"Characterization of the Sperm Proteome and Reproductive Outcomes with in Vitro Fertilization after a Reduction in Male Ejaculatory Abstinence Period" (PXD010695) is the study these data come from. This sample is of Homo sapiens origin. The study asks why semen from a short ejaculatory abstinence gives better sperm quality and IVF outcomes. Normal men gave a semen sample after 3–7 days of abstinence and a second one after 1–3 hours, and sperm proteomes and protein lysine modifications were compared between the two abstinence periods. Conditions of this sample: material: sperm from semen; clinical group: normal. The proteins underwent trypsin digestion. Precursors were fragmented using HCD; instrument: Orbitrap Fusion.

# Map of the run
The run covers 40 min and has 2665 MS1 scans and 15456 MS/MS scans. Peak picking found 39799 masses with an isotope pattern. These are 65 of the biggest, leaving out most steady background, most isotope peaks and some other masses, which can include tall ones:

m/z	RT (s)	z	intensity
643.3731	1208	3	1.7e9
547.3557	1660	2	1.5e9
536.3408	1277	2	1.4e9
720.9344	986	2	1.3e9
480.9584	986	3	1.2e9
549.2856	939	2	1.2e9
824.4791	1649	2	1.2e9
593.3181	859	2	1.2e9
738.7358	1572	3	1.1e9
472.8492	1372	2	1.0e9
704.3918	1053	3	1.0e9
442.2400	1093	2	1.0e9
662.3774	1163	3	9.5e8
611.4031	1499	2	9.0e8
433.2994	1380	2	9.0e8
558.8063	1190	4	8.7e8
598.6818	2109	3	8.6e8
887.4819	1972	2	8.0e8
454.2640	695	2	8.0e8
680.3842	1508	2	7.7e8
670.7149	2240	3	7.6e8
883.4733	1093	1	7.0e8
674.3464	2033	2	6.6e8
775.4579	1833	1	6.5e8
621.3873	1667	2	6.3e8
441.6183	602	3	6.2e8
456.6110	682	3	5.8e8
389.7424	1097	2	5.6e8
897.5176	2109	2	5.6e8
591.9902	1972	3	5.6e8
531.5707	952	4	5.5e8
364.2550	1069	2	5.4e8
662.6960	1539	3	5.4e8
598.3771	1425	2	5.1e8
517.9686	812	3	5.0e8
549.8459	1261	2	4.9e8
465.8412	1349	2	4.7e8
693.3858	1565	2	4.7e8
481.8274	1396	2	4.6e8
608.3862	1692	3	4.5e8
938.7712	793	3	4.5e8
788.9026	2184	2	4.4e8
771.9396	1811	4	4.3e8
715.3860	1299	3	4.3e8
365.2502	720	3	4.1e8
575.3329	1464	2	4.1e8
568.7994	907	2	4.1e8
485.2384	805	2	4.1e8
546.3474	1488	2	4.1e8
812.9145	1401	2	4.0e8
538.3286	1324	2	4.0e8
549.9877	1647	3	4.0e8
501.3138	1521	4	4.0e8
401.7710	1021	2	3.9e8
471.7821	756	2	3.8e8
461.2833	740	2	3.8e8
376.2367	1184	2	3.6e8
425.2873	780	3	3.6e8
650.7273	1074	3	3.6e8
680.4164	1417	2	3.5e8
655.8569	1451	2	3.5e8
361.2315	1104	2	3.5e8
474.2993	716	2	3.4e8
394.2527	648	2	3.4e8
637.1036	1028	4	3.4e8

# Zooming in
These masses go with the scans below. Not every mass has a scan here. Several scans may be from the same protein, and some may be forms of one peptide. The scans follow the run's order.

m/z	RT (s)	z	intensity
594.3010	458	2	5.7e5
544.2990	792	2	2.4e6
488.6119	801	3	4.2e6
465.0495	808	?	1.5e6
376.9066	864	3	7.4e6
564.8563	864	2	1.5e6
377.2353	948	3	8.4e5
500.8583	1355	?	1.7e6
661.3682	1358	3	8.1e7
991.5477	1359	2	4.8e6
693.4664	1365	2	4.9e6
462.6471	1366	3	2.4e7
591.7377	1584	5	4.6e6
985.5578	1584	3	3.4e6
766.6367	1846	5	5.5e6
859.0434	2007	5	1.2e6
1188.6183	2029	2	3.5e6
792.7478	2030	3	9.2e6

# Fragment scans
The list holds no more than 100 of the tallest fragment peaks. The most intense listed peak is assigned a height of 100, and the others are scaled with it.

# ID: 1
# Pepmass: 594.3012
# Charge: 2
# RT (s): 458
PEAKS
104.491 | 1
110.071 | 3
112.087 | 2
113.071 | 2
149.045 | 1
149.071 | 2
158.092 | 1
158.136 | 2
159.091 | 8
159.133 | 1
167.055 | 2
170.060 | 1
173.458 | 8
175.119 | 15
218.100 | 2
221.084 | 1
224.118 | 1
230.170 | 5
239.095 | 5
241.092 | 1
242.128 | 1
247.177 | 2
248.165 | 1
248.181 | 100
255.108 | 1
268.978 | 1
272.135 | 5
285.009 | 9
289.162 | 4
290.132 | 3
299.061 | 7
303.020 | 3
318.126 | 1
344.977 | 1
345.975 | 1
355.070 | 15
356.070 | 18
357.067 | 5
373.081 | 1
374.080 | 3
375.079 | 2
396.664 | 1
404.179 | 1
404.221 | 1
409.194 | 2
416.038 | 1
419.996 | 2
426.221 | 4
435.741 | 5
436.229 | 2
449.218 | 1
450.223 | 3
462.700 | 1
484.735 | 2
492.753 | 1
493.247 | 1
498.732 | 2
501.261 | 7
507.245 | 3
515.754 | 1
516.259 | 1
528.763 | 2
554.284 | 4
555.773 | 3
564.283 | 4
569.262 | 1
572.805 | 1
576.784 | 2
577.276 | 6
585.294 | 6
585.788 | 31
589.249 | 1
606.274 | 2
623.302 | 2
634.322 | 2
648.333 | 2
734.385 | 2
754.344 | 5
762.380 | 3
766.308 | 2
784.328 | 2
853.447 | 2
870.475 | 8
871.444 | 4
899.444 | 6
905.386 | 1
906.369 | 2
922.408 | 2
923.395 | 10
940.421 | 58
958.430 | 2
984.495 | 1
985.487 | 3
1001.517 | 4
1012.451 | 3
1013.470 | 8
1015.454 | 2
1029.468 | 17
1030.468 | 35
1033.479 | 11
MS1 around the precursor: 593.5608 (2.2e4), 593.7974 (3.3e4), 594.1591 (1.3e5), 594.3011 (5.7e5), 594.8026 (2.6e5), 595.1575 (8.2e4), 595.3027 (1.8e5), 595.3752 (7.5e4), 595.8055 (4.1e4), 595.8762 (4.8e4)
Rank 1: [TMT6plex]-WMSQHNR
ID confidence: 70%
Protein: Platelet-activating factor acetylhydrolase IB subunit alpha2 (PAFAH1B2, P68402), if the peptide is right
Fragment annotation: immonium H (110.071) | immonium R-NH3 (112.087) | y1-NH3+ (158.092) | immonium W (159.091) | y1+ (175.119) | tag ion (230.170) | y2-NH3+ (272.135) | y2+ (289.162) | y3-NH3+ (409.194) | y3+ (426.221) | b5++ (450.223) | b6-NH3++ (498.732) | b6++ (507.245) | y4+ (554.284) | precursor-H2O++ (585.294) | precursor-NH3++ (585.788) | y5-H2O+ (623.302) | b3+ (634.322) | a4+ (734.385) | y6-H2O+ (754.344) | b4+ (762.380) | a5+ (871.444) | b5+ (899.444)

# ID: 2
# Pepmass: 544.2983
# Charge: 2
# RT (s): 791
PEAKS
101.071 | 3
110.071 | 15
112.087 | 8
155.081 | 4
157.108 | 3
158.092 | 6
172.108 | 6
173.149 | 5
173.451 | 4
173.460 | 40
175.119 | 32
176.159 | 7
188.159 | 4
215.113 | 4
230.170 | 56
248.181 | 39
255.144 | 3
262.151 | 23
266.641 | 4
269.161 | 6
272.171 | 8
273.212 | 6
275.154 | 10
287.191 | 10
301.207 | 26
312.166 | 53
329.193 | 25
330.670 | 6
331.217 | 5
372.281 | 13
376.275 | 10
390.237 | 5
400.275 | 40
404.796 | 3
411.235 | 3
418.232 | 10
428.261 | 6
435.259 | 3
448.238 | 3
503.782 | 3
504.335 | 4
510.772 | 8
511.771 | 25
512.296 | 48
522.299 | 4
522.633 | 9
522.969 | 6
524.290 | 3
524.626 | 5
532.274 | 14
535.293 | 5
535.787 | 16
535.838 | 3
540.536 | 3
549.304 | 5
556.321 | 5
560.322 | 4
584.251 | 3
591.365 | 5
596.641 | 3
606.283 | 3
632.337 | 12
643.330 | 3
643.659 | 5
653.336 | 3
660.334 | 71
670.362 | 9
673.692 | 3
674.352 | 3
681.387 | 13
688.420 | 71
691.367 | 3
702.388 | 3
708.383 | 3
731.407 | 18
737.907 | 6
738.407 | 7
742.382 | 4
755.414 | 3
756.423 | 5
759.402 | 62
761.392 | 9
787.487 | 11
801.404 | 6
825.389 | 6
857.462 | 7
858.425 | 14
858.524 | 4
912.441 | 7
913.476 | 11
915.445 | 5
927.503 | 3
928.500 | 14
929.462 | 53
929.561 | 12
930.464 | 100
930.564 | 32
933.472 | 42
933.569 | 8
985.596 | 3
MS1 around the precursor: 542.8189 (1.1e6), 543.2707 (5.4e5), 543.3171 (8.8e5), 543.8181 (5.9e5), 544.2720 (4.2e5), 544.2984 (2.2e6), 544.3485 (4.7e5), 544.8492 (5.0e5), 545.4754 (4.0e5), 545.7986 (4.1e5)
Rank 1: [TMT6plex]-GMNQVPGR
ID confidence: 99%
Protein: WD repeat-containing protein 91 (WDR91, A4D1P6)
Fragment annotation: immonium Q (101.071) | immonium R-NH3 (112.087) | y1-H2O+ (157.108) | y1-NH3+ (158.092) | y1+ (175.119) | y2-NH3+ (215.113) | tag ion (230.170) | b1+ (287.191) | y3-NH3+ (312.166) | y3+ (329.193) | a2+ (390.237) | y4-NH3+ (411.235) | b2+ (418.232) | y4+ (428.261) | b3+ (532.274) | precursor-H2O++ (535.293) | precursor-NH3++ (535.787) | y5+ (556.321) | a4+ (632.337) | y6-NH3+ (653.336) | b4+ (660.334) | y6+ (670.362) | a5+ (731.407) | b5-NH3+ (742.382) | b5+ (759.402) | y7+ (801.404) | b7+ (913.476)

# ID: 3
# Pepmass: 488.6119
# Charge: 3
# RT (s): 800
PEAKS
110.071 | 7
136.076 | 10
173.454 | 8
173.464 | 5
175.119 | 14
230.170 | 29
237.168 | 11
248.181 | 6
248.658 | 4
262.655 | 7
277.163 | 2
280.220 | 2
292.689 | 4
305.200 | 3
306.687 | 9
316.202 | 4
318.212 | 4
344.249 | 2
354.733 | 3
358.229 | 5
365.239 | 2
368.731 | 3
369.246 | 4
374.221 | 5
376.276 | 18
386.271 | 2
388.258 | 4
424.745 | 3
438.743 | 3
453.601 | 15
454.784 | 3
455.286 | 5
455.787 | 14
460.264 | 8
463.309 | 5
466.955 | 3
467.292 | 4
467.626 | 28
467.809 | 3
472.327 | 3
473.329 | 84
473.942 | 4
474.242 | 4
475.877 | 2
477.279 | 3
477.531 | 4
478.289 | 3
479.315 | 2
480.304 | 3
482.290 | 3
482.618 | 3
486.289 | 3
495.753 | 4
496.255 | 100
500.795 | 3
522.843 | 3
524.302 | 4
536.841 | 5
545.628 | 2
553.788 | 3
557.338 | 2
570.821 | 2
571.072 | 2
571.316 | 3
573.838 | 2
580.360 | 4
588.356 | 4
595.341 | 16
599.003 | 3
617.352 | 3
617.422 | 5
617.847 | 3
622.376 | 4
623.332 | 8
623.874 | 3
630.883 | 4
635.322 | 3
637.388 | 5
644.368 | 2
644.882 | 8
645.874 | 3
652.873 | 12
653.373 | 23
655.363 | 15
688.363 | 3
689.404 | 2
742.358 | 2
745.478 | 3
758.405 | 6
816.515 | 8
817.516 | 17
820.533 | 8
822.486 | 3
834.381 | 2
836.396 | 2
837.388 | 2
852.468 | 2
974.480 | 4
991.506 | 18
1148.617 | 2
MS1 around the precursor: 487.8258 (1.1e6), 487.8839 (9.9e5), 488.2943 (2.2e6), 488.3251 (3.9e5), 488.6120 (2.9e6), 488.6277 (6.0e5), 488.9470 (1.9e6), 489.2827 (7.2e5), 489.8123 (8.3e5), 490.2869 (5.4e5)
Rank 1: [TMT6plex]-RPEYTDPK[TMT6plex]
ID confidence: 99%
Protein: B9 domain-containing protein 1 (B9D1, Q9UPM9)
Fragment annotation: immonium Y (136.076) | tag ion (230.170) | y2++ (237.168) | b3++ (306.687) | y1+ (376.276) | b1+ (386.271) | b5++ (438.743) | y2+ (473.329) | b6++ (496.255) | y3+ (588.356) | b3-NH3+ (595.341) | y4+ (689.404) | b4-NH3+ (758.405) | y5+ (852.468) | b6-NH3+ (974.480) | b6+ (991.506)

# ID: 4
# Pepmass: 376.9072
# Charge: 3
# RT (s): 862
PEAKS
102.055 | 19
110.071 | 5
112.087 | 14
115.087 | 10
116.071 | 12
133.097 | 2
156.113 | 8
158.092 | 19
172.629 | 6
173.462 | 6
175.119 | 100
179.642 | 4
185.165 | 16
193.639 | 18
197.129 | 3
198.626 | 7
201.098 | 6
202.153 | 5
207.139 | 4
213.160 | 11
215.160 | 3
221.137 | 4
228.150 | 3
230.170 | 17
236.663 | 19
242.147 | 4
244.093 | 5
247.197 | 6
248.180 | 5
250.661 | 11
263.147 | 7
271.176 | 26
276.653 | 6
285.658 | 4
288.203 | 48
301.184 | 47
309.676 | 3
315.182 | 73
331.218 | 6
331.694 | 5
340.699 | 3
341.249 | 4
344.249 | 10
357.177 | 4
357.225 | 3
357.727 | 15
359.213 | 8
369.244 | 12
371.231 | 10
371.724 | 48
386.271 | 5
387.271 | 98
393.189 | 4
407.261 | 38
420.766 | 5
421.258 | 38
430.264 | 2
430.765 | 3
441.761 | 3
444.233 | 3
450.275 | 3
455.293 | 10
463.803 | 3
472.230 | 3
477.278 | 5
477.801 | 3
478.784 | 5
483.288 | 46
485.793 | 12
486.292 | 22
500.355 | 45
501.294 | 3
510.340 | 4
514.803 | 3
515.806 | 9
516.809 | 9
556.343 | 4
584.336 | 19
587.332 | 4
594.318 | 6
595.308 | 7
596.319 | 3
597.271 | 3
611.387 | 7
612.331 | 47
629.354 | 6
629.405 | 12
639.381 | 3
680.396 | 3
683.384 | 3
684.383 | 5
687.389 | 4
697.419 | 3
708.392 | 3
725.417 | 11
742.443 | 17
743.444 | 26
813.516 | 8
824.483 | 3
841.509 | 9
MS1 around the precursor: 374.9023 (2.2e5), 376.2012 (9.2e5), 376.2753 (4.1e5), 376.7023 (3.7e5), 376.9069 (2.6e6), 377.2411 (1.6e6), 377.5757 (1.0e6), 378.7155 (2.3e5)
Rank 1: [TMT6plex]-RNELVIR
ID confidence: 99%
Protein: Glucose-6-phosphate 1-dehydrogenase (G6PD, P11413)
Fragment annotation: immonium E (102.055) | immonium R-NH3 (112.087) | y1-NH3+ (158.092) | y1+ (175.119) | internal-LV-CO (185.165) | b1++ (193.639) | internal-LV (213.160) | tag ion (230.170) | b2-NH3++ (242.147) | internal-NE (244.093) | b2++ (250.661) | y2-NH3+ (271.176) | y2+ (288.203) | b3++ (315.182) | internal-NEL (357.177) | precursor-NH3+++ (371.231) | b4++ (371.724) | b1+ (386.271) | y3+ (387.271) | b5++ (421.258) | b6++ (477.801) | b2-NH3+ (483.288) | y4+ (500.355) | y5-H2O+ (611.387) | b3-NH3+ (612.331) | b3+ (629.354) | b4-NH3+ (725.417) | b4+ (742.443) | y6+ (743.444) | a5+ (813.516) | b5-NH3+ (824.483) | b5+ (841.509)

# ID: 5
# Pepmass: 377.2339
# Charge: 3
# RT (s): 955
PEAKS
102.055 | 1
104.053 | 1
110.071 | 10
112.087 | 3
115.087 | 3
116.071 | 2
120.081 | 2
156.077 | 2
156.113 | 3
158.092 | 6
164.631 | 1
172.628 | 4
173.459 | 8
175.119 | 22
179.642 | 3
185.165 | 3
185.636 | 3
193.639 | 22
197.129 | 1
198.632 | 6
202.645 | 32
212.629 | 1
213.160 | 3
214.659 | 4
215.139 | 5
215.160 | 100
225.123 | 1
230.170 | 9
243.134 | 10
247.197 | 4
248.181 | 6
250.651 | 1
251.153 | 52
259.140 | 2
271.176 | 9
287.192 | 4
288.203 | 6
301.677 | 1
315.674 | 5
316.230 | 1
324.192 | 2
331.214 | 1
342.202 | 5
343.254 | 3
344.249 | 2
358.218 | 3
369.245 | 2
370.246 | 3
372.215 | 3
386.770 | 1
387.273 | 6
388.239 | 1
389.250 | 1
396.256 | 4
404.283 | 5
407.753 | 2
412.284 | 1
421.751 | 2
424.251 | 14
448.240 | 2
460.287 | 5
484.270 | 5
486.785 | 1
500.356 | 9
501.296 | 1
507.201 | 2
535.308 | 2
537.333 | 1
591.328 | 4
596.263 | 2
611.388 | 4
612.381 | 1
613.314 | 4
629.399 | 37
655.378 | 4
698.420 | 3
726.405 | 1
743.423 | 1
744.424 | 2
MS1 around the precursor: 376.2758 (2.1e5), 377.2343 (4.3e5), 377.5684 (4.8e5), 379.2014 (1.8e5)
Relative to scan 4, the neutral mass is about 0.98 Da heavier. Recurring here: scan 4's b1++, y1+, y2+, y3+ and y4+. Shifted by that mass, divided by the ion's charge: that scan's b2++ to 251.153, b3++ to 315.674, b4+ to 743.423, b4++ to 372.215, b5++ to 421.751.
Rank 1: [TMT6plex]-RN[Deamidated]ELVIR
ID confidence: 99%
Protein: Glucose-6-phosphate 1-dehydrogenase (G6PD, P11413)
Fragment annotation: immonium E (102.055) | immonium R-NH3 (112.087) | y1-NH3+ (158.092) | y1+ (175.119) | b1++ (193.639) | tag ion (230.170) | b2++ (251.153) | y2-NH3+ (271.176) | y2+ (288.203) | b3++ (315.674) | internal-ELV-H2O (324.192) | internal-ELV (342.202) | y3-NH3+ (370.246) | b4++ (372.215) | y3+ (387.273) | b5++ (421.751) | b2-NH3+ (484.270) | y4+ (500.356) | b2+ (501.296) | y5-H2O+ (611.388) | b3-NH3+ (613.314) | y5+ (629.399) | b4-NH3+ (726.405) | b4+ (743.423) | y6+ (744.424)

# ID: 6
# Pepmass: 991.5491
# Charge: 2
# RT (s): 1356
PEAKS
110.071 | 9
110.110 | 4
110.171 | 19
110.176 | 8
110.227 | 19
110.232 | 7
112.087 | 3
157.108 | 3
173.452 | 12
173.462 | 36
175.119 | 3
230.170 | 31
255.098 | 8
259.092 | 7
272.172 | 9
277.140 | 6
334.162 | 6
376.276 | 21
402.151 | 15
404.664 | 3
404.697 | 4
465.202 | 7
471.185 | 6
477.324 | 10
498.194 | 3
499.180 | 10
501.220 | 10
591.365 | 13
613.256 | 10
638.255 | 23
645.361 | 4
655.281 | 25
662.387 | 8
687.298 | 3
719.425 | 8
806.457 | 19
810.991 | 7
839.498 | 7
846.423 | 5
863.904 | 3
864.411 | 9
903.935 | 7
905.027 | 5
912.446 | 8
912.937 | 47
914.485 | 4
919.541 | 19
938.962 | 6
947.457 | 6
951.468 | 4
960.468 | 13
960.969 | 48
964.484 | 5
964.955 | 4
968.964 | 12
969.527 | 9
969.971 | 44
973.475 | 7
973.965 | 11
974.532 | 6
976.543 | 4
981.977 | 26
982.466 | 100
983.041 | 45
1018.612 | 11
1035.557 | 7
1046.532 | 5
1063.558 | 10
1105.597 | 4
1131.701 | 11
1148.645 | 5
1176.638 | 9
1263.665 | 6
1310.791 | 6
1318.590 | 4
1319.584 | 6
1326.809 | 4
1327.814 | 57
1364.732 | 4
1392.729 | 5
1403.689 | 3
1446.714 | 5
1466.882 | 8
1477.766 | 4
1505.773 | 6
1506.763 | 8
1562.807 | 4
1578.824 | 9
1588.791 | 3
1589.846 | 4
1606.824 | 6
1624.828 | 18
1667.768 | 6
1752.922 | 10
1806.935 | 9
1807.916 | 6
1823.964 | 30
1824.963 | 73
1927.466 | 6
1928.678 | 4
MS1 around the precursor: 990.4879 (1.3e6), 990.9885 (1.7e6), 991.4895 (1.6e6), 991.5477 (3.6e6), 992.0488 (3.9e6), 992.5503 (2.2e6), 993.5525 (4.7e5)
Rank 1: [Acetyl]-MMGHRPVLVLSQNTK[TMT6plex]
ID confidence: 99%
Protein: T-complex protein 1 subunit gamma (CCT3, P49368)
Fragment annotation: immonium H (110.071) | immonium R-NH3 (112.087) | tag ion (230.170) | y1+ (376.276) | a4+ (471.185) | y2+ (477.324) | b4+ (499.180) | y3+ (591.365) | b5-NH3+ (638.255) | b5+ (655.281) | y4+ (719.425) | y5+ (806.457) | y12++ (810.991) | y13++ (839.498) | y14++ (905.027) | y6+ (919.541) | b8-NH3+ (947.457) | b8+ (964.484) | precursor-NH3++ (983.041) | y7+ (1018.612) | a9+ (1035.557) | b9-NH3+ (1046.532) | b9+ (1063.558) | y8+ (1131.701) | a10+ (1148.645) | b10+ (1176.638) | b11+ (1263.665) | y10-NH3+ (1310.791) | y10+ (1327.814) | y11-NH3+ (1466.882) | b13+ (1505.773) | a14+ (1578.824) | b14+ (1606.824)

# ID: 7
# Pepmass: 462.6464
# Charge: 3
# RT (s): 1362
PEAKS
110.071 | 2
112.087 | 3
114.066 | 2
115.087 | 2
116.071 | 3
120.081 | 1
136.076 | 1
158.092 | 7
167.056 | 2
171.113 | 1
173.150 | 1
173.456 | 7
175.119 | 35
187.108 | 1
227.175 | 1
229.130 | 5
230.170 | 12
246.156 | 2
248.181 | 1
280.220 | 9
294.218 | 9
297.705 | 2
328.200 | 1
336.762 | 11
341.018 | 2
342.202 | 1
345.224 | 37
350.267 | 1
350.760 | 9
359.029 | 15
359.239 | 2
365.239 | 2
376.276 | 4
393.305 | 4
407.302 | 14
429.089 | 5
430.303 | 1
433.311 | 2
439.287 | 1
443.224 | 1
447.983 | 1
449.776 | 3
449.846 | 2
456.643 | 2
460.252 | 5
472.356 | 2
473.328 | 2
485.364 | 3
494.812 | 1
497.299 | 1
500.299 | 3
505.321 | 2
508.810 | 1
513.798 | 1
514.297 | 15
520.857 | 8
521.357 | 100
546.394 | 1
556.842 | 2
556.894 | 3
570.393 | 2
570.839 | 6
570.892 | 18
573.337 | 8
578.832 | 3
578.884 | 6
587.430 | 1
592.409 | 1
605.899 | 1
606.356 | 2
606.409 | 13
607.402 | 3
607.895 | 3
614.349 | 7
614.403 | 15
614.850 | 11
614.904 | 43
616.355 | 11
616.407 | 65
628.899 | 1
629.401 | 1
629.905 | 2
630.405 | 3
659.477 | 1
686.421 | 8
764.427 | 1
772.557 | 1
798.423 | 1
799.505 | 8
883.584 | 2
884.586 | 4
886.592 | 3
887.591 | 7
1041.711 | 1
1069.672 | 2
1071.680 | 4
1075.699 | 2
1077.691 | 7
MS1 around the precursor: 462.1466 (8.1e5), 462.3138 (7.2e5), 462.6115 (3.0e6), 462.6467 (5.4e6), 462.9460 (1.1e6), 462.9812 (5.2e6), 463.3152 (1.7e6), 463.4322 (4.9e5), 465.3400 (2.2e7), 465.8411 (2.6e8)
Rank 1: [TMT6plex]-K[TMT6plex]ILLDVAR
ID confidence: 99%
Protein: T-complex protein 1 subunit zeta-2 (CCT6B, Q92526)
Fragment annotation: immonium R-NH3 (112.087) | y1-NH3+ (158.092) | internal-VA (171.113) | y1+ (175.119) | internal-IL (227.175) | y2-NH3+ (229.130) | tag ion (230.170) | y2+ (246.156) | b1++ (294.218) | y3-NH3+ (328.200) | internal-LLD (342.202) | y3+ (345.224) | b2++ (350.760) | b3++ (407.302) | y4-NH3+ (443.224) | precursor-H2O+++ (456.643) | y4+ (460.252) | b5++ (521.357) | b6++ (570.892) | y5+ (573.337) | b1+ (587.430) | b7++ (606.409) | y6+ (686.421) | y7+ (799.505) | b5+ (1041.711)

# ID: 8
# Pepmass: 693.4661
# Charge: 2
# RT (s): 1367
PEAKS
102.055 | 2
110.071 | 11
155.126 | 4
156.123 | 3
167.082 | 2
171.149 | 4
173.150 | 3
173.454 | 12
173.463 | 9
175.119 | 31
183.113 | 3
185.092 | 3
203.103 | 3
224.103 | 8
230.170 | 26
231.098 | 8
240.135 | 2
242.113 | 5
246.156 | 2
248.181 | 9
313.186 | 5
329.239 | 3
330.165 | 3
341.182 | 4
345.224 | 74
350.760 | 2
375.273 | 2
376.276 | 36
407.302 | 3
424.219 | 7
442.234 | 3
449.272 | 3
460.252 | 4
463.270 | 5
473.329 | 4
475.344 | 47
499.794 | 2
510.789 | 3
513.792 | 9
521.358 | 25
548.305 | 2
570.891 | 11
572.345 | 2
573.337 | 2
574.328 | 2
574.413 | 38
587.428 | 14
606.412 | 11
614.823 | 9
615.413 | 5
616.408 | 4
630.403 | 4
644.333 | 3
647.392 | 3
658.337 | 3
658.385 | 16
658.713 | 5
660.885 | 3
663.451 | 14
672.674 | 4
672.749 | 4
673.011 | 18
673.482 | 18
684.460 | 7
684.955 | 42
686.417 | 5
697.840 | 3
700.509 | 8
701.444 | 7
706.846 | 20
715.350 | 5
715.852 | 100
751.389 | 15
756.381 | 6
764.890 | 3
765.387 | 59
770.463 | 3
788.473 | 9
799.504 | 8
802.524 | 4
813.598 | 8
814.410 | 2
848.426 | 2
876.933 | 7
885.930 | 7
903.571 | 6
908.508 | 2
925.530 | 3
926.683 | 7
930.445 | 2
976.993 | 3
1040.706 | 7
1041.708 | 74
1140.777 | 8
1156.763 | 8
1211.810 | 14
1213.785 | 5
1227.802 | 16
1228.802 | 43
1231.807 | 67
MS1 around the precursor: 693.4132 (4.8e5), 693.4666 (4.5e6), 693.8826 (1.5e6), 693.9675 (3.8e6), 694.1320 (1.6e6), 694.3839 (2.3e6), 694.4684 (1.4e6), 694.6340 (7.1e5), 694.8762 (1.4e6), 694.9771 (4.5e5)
The same neutral mass as scan 7, at another charge and at about the same time. Shared peaks include that scan's b7++, y1+, y2+, y3+, y4+, y5+, y6+ and y7+.
Rank 1: [TMT6plex]-K[TMT6plex]ILLDVAR
ID confidence: 99%
Protein: T-complex protein 1 subunit zeta-2 (CCT6B, Q92526)
Fragment annotation: y1+ (175.119) | tag ion (230.170) | y2+ (246.156) | y3+ (345.224) | y4+ (460.252) | b5++ (521.358) | b6++ (570.891) | y5+ (573.337) | b1+ (587.428) | b7++ (606.412) | precursor-H2O++ (684.460) | precursor-NH3++ (684.955) | y6+ (686.417) | b2+ (700.509) | y7+ (799.504) | b3+ (813.598) | b4+ (926.683) | b5+ (1041.708) | b6+ (1140.777) | b7+ (1211.810)

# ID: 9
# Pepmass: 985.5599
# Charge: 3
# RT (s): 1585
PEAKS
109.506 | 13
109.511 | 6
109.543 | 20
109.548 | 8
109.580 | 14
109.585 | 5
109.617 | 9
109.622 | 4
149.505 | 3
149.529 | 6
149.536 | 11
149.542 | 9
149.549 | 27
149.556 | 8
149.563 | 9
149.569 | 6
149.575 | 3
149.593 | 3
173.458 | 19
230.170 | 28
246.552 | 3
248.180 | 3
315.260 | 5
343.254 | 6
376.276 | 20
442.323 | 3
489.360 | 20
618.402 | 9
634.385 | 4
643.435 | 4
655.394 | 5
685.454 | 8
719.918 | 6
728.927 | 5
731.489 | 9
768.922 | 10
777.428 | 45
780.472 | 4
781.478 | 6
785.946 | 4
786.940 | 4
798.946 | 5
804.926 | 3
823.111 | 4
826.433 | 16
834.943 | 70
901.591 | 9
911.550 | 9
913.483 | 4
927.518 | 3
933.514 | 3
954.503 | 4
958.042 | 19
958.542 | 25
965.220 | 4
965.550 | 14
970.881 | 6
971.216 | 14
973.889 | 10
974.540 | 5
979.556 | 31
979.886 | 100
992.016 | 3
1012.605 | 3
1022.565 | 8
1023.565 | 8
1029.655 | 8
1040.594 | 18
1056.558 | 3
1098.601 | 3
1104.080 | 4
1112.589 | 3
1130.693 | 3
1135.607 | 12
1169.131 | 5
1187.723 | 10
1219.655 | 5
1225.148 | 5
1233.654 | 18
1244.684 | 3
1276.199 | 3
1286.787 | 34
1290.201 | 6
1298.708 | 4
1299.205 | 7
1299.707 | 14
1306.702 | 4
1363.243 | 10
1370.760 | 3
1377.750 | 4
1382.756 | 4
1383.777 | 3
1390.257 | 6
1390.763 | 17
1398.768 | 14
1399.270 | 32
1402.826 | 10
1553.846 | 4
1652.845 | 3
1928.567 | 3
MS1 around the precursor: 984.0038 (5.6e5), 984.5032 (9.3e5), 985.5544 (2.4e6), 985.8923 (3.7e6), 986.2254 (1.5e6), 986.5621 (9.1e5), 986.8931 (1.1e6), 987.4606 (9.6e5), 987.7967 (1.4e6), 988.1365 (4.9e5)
Rank 1: [TMT6plex]-IVSRPEELREDDVGTGAGLLEIK[TMT6plex]
ID confidence: 99%
Protein: T-complex protein 1 subunit gamma (CCT3, P49368)
Fragment annotation: tag ion (230.170) | a1+ (315.260) | b1+ (343.254) | y1+ (376.276) | b2+ (442.323) | y2+ (489.360) | y3+ (618.402) | b9++ (655.394) | b4+ (685.454) | b10++ (719.918) | y4+ (731.489) | b11-NH3++ (768.922) | b11++ (777.428) | b12-NH3++ (826.433) | b12++ (834.943) | y6+ (901.591) | b6+ (911.550) | b15-H2O++ (954.503) | y16++ (958.042) | y16++ iso1 (958.542) | precursor-H2O+++ (979.556) | precursor-NH3+++ (979.886) | b16++ (992.016) | a7+ (1012.605) | y17++ (1022.565) | b7-NH3+ (1023.565) | y8+ (1029.655) | b7+ (1040.594) | b19-NH3++ (1104.080) | b19++ (1112.589) | y9+ (1130.693) | y19++ (1135.607) | b20++ (1169.131) | y10+ (1187.723) | b21-NH3++ (1225.148) | b21++ (1233.654) | y11+ (1286.787) | b22++ (1290.201) | y22++ (1306.702) | b11+ (1553.846)

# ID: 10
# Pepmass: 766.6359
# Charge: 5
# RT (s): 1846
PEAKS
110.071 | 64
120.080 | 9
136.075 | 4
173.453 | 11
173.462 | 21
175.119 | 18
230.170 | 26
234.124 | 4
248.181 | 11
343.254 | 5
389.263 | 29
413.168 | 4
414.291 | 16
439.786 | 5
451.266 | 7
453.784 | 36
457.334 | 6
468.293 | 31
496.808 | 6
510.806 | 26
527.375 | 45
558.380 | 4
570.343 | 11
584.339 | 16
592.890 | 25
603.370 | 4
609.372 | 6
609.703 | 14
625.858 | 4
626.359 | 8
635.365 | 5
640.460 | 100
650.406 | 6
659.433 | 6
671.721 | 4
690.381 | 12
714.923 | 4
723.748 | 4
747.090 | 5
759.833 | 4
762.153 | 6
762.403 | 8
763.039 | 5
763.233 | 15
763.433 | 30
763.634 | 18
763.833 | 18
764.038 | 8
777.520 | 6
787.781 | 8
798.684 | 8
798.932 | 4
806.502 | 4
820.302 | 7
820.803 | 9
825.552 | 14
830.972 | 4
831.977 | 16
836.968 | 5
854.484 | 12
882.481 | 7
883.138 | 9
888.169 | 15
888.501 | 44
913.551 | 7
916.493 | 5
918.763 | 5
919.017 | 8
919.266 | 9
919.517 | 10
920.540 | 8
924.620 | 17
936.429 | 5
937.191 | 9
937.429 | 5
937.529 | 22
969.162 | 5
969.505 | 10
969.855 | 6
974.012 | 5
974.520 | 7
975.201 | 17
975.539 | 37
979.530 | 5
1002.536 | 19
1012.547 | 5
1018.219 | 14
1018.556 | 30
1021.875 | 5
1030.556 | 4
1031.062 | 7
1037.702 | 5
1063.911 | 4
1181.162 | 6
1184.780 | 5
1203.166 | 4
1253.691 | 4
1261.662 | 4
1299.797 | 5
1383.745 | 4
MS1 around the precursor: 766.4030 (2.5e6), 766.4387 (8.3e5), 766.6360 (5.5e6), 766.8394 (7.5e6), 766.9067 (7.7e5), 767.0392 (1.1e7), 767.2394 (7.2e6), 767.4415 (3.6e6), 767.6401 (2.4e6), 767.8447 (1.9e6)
Rank 1: [TMT6plex]-IAILHENFTTVK[TMT6plex]PEDAYEDFIVK[TMT6plex]PPVR
ID confidence: 99%
Protein: Cytoplasmic dynein 1 light intermediate chain 2 (DYNC1LI2, O43237)
Fragment annotation: immonium H (110.071) | immonium F (120.080) | immonium Y (136.075) | y1+ (175.119) | tag ion (230.170) | b1+ (343.254) | b5++ (389.263) | internal-PEDA (413.168) | b2+ (414.291) | y4-NH3+ (451.266) | b6++ (453.784) | internal-VK[TMT6plex] (457.334) | y4+ (468.293) | b7++ (510.806) | b3+ (527.375) | internal-TVK[TMT6plex] (558.380) | b8++ (584.339) | y8++ (592.890) | b12+++ (609.372) | b9-H2O++ (625.858) | b4+ (640.460) | y9++ (650.406) | internal-TTVK[TMT6plex] (659.433) | y10++ (714.923) | precursor-H2O^5 (763.039) | precursor-NH3^5 (763.233) | precursor-NH3^5 iso1 (763.433) | precursor-NH3^5 iso2 (763.634) | precursor-NH3^5 iso3 (763.833) | b5+ (777.520) | y16+++ (787.781) | y17+++ (820.803) | y5+ (825.552) | y12++ (831.977) | y18+++ (854.484) | y19+++ (888.169) | y19+++ iso1 (888.501) | b12++ (913.551) | y6+ (924.620) | y20+++ (937.191) | y20+++ iso1 (937.529) | y21+++ (975.201) | y21+++ iso1 (975.539) | y15++ (1002.536) | y22+++ (1018.219) | y22+++ iso1 (1018.556) | y7+ (1037.702) | y23+++ (1063.911) | y16++ (1181.162) | y8+ (1184.780) | y9+ (1299.797)

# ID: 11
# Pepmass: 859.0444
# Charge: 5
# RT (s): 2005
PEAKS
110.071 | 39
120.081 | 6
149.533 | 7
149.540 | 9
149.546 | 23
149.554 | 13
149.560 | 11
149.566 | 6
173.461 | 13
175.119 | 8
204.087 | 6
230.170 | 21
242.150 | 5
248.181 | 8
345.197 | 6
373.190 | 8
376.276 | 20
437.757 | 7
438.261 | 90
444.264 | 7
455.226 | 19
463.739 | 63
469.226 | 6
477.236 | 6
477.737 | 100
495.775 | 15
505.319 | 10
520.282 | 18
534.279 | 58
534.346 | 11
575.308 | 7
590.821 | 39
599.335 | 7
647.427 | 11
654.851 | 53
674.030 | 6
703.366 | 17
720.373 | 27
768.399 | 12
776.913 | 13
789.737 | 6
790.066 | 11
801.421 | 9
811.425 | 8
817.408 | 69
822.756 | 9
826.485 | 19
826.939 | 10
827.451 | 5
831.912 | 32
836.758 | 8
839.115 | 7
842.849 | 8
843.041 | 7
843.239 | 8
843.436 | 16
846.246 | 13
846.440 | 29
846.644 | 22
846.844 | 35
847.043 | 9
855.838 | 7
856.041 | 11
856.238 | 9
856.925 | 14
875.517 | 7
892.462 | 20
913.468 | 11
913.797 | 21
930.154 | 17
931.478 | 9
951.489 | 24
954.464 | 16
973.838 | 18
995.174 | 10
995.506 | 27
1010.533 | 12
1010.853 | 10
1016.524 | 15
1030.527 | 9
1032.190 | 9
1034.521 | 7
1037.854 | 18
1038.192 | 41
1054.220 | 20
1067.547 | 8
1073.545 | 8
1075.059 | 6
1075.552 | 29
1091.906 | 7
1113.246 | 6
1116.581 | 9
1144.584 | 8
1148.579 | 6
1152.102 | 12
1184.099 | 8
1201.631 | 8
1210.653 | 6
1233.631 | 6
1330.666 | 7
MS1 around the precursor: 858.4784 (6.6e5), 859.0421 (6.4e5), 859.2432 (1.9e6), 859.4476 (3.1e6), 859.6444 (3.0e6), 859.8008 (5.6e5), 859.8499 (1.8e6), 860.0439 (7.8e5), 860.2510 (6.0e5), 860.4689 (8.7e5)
Rank 1: [TMT6plex]-DVMQNHLLQMLC[Carbamidomethyl]LVAM[Oxidation]EK[TMT6plex]PASTNSDDVRDEK[TMT6plex]
ID confidence: 99%
Protein: Glucose-6-phosphate 1-dehydrogenase (G6PD, P11413)
Fragment annotation: immonium H (110.071) | tag ion (230.170) | internal-LQ (242.150) | b1+ (345.197) | internal-LQM (373.190) | y1+ (376.276) | y5++ (438.261) | b2+ (444.264) | b6-NH3++ (469.226) | b6++ (477.737) | y6++ (495.775) | y2+ (505.319) | b7++ (534.279) | b3+ (575.308) | b8++ (590.821) | b9++ (654.851) | y14+++ (674.030) | b4+ (703.366) | b10++ (720.373) | b11-NH3++ (768.399) | b11++ (776.913) | y17+++ (789.737) | y17+++ iso1 (790.066) | b5+ (817.408) | y18+++ (822.756) | y13++ (831.912) | precursor-CH4SO^5 (846.246) | precursor-CH4SO^5 iso1 (846.440) | precursor-CH4SO^5 iso2 (846.644) | precursor-CH4SO^5 iso3 (846.844) | b12++ (856.925) | y5+ (875.517) | b13++ (913.468) | y20+++ (913.797) | y21+++ (951.489) | b6+ (954.464) | y22+++ (995.174) | y22+++ iso1 (995.506) | y14++ (1010.533) | y23+++ (1037.854) | y23+++ iso1 (1038.192) | b7+ (1067.547) | precursor++++ (1073.545) | y15++ (1075.059) | y24+++ (1075.552) | y25+++ (1113.246) | y16-CH4SO++ (1116.581) | y16++ (1148.579) | y17-CH4SO++ (1152.102) | y17++ (1184.099) | y18-CH4SO++ (1201.631) | y18++ (1233.631)

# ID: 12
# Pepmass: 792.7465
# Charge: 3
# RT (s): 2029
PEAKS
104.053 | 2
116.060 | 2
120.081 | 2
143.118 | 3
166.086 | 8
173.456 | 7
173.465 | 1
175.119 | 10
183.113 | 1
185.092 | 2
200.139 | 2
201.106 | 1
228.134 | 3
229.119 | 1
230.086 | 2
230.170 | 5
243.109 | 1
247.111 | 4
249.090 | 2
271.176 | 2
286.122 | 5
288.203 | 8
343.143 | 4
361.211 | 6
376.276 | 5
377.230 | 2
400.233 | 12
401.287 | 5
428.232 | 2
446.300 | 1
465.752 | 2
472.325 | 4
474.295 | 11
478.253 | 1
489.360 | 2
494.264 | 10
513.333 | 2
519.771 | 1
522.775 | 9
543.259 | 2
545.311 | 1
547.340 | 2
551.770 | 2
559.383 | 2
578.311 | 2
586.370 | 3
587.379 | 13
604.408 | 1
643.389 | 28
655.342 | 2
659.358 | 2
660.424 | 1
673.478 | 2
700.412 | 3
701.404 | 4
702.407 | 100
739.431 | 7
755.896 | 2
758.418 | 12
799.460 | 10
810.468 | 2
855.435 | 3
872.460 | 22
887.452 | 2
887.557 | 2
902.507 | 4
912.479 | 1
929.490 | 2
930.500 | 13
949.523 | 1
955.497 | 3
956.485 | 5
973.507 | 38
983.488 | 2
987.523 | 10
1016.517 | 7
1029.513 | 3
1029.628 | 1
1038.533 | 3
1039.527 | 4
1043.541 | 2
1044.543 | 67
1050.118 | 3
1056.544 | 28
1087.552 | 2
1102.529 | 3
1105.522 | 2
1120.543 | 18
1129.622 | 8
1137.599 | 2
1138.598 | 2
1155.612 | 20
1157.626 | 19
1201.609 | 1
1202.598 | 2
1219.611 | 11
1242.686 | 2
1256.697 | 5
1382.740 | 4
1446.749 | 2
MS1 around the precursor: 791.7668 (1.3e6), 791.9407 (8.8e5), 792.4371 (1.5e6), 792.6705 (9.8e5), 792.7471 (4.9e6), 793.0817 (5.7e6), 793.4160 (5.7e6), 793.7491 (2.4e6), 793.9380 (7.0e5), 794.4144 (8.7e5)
Rank 1: [TMT6plex]-MLLDPMGGIVM[Oxidation]TNDGNAILR
ID confidence: 99%
Protein: T-complex protein 1 subunit gamma (CCT3, P49368)
Fragment annotation: immonium M (104.053) | y1+ (175.119) | internal-GGI (228.134) | internal-LD (229.119) | tag ion (230.170) | internal-GNA (243.109) | internal-VM[Oxidation] (247.111) | internal-M[Oxidation]T (249.090) | y2-NH3+ (271.176) | internal-PMG (286.122) | y2+ (288.203) | internal-PMGG (343.143) | b1+ (361.211) | y3+ (401.287) | a2+ (446.300) | y4+ (472.325) | b2+ (474.295) | y9-H2O++ (478.253) | y10-H2O++ (551.770) | a3+ (559.383) | y5+ (586.370) | b3+ (587.379) | y6+ (643.389) | b4+ (702.407) | y7+ (758.418) | b5+ (799.460) | y8-NH3+ (855.435) | y8+ (872.460) | a6+ (902.507) | b6+ (930.500) | y9-H2O+ (955.497) | y9-NH3+ (956.485) | y9+ (973.507) | b7+ (987.523) | b8+ (1044.543) | y10-CH4SO+ (1056.544) | y10-H2O+ (1102.529) | y10+ (1120.543) | y11-CH4SO+ (1155.612) | b9+ (1157.626) | y11-H2O+ (1201.609) | y11+ (1219.611) | b10+ (1256.697) | y14-CH4SO+ (1382.740) | y14+ (1446.749)

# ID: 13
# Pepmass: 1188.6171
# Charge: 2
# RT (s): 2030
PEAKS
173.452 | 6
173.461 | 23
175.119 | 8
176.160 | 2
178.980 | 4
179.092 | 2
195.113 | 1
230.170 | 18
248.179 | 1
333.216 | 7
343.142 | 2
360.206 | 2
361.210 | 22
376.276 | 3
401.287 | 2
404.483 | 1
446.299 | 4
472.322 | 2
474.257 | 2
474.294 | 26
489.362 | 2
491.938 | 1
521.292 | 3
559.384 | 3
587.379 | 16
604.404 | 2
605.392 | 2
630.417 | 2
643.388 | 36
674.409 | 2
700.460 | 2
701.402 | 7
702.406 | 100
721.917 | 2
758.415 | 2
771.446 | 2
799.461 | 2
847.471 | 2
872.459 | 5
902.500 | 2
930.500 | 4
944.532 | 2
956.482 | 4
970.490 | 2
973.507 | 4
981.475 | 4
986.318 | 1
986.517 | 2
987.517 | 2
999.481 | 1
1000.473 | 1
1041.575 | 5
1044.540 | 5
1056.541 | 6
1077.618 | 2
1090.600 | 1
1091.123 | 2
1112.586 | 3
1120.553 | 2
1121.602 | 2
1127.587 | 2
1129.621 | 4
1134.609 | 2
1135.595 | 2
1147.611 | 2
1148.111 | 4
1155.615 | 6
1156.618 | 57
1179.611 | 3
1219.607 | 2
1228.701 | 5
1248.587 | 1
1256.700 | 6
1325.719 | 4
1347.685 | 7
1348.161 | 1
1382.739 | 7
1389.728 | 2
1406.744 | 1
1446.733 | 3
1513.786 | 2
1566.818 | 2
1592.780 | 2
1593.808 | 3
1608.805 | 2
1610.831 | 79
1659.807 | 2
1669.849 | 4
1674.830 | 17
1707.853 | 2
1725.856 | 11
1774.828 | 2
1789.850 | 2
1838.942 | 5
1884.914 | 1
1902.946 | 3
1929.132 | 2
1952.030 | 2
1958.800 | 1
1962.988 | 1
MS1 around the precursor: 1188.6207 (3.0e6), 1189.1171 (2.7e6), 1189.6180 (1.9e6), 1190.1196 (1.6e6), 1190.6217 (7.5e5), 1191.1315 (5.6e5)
Same neutral mass as scan 12, at another charge and at about the same time. Recurring here: scan 12's y3+, y4+, y6+, y7+, y8+, y9+, y11+ and y14+.
Rank 1: [TMT6plex]-MLLDPMGGIVM[Oxidation]TNDGNAILR
ID confidence: 99%
Protein: T-complex protein 1 subunit gamma (CCT3, P49368)
Fragment annotation: y1+ (175.119) | tag ion (230.170) | a1+ (333.216) | internal-PMGG (343.142) | b1+ (361.210) | y3+ (401.287) | a2+ (446.299) | y4+ (472.322) | b2+ (474.294) | a3+ (559.384) | b3+ (587.379) | y6+ (643.388) | a4+ (674.409) | b4+ (702.406) | y7+ (758.415) | b5+ (799.461) | y8+ (872.459) | a6+ (902.500) | b6+ (930.500) | y9-NH3+ (956.482) | y9+ (973.507) | b7+ (987.517) | b8+ (1044.540) | y10-CH4SO+ (1056.541) | y11-CH4SO+ (1155.615) | precursor-CH4SO++ (1156.618) | precursor-H2O++ (1179.611) | y11+ (1219.607) | a10+ (1228.701) | b10+ (1256.700) | y13-CH4SO+ (1325.719) | y14-CH4SO+ (1382.739) | y13+ (1389.728) | y14+ (1446.733) | y15-CH4SO+ (1513.786) | y16-CH4SO+ (1610.831) | b14-CH4SO+ (1669.849) | y16+ (1674.830) | y17-CH4SO+ (1725.856) | y17+ (1789.850) | y18-CH4SO+ (1838.942) | y18-H2O+ (1884.914) | y18+ (1902.946) | y19-CH4SO+ (1952.030)

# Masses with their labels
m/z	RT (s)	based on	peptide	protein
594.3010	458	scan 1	[TMT6plex]-WMSQHNR (uncertain)	PAFAH1B2, if the peptide is right
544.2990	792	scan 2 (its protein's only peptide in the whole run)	[TMT6plex]-GMNQVPGR	WDR91 (rests on one peptide)
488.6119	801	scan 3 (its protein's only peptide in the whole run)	[TMT6plex]-RPEYTDPK[TMT6plex]	B9D1 (rests on one peptide)
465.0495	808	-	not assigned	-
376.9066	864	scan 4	[TMT6plex]-RNELVIR	G6PD
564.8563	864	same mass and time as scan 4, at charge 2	[TMT6plex]-RNELVIR	G6PD
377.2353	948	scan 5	[TMT6plex]-RN[Deamidated]ELVIR	G6PD
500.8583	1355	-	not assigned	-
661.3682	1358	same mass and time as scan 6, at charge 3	[Acetyl]-MMGHRPVLVLSQNTK[TMT6plex]	CCT3
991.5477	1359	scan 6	[Acetyl]-MMGHRPVLVLSQNTK[TMT6plex]	CCT3
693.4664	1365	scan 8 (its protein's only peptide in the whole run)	[TMT6plex]-K[TMT6plex]ILLDVAR	CCT6B (rests on one peptide)
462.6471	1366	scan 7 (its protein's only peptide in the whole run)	[TMT6plex]-K[TMT6plex]ILLDVAR	CCT6B (rests on one peptide)
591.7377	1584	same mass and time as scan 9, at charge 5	[TMT6plex]-IVSRPEELREDDVGTGAGLLEIK[TMT6plex]	CCT3
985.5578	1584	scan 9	[TMT6plex]-IVSRPEELREDDVGTGAGLLEIK[TMT6plex]	CCT3
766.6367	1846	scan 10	[TMT6plex]-IAILHENFTTVK[TMT6plex]PEDAYEDFIVK[TMT6plex]PPVR	DYNC1LI2
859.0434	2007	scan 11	[TMT6plex]-DVMQNHLLQMLC[Carbamidomethyl]LVAM[Oxidation]EK[TMT6plex]PASTNSDDVRDEK[TMT6plex]	G6PD
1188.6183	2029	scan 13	[TMT6plex]-MLLDPMGGIVM[Oxidation]TNDGNAILR	CCT3
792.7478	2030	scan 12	[TMT6plex]-MLLDPMGGIVM[Oxidation]TNDGNAILR	CCT3

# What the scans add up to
- Scans 4, 5 and 11: 2 peptides of Glucose-6-phosphate 1-dehydrogenase (G6PD, P11413). These scans cover residues 258-288 and 387-393 of its 515 residues.
- Scans 6, 9, 12 and 13: 3 peptides of T-complex protein 1 subunit gamma (CCT3, P49368). These scans cover residues 1-15, 49-68 and 331-353 of its 545 residues.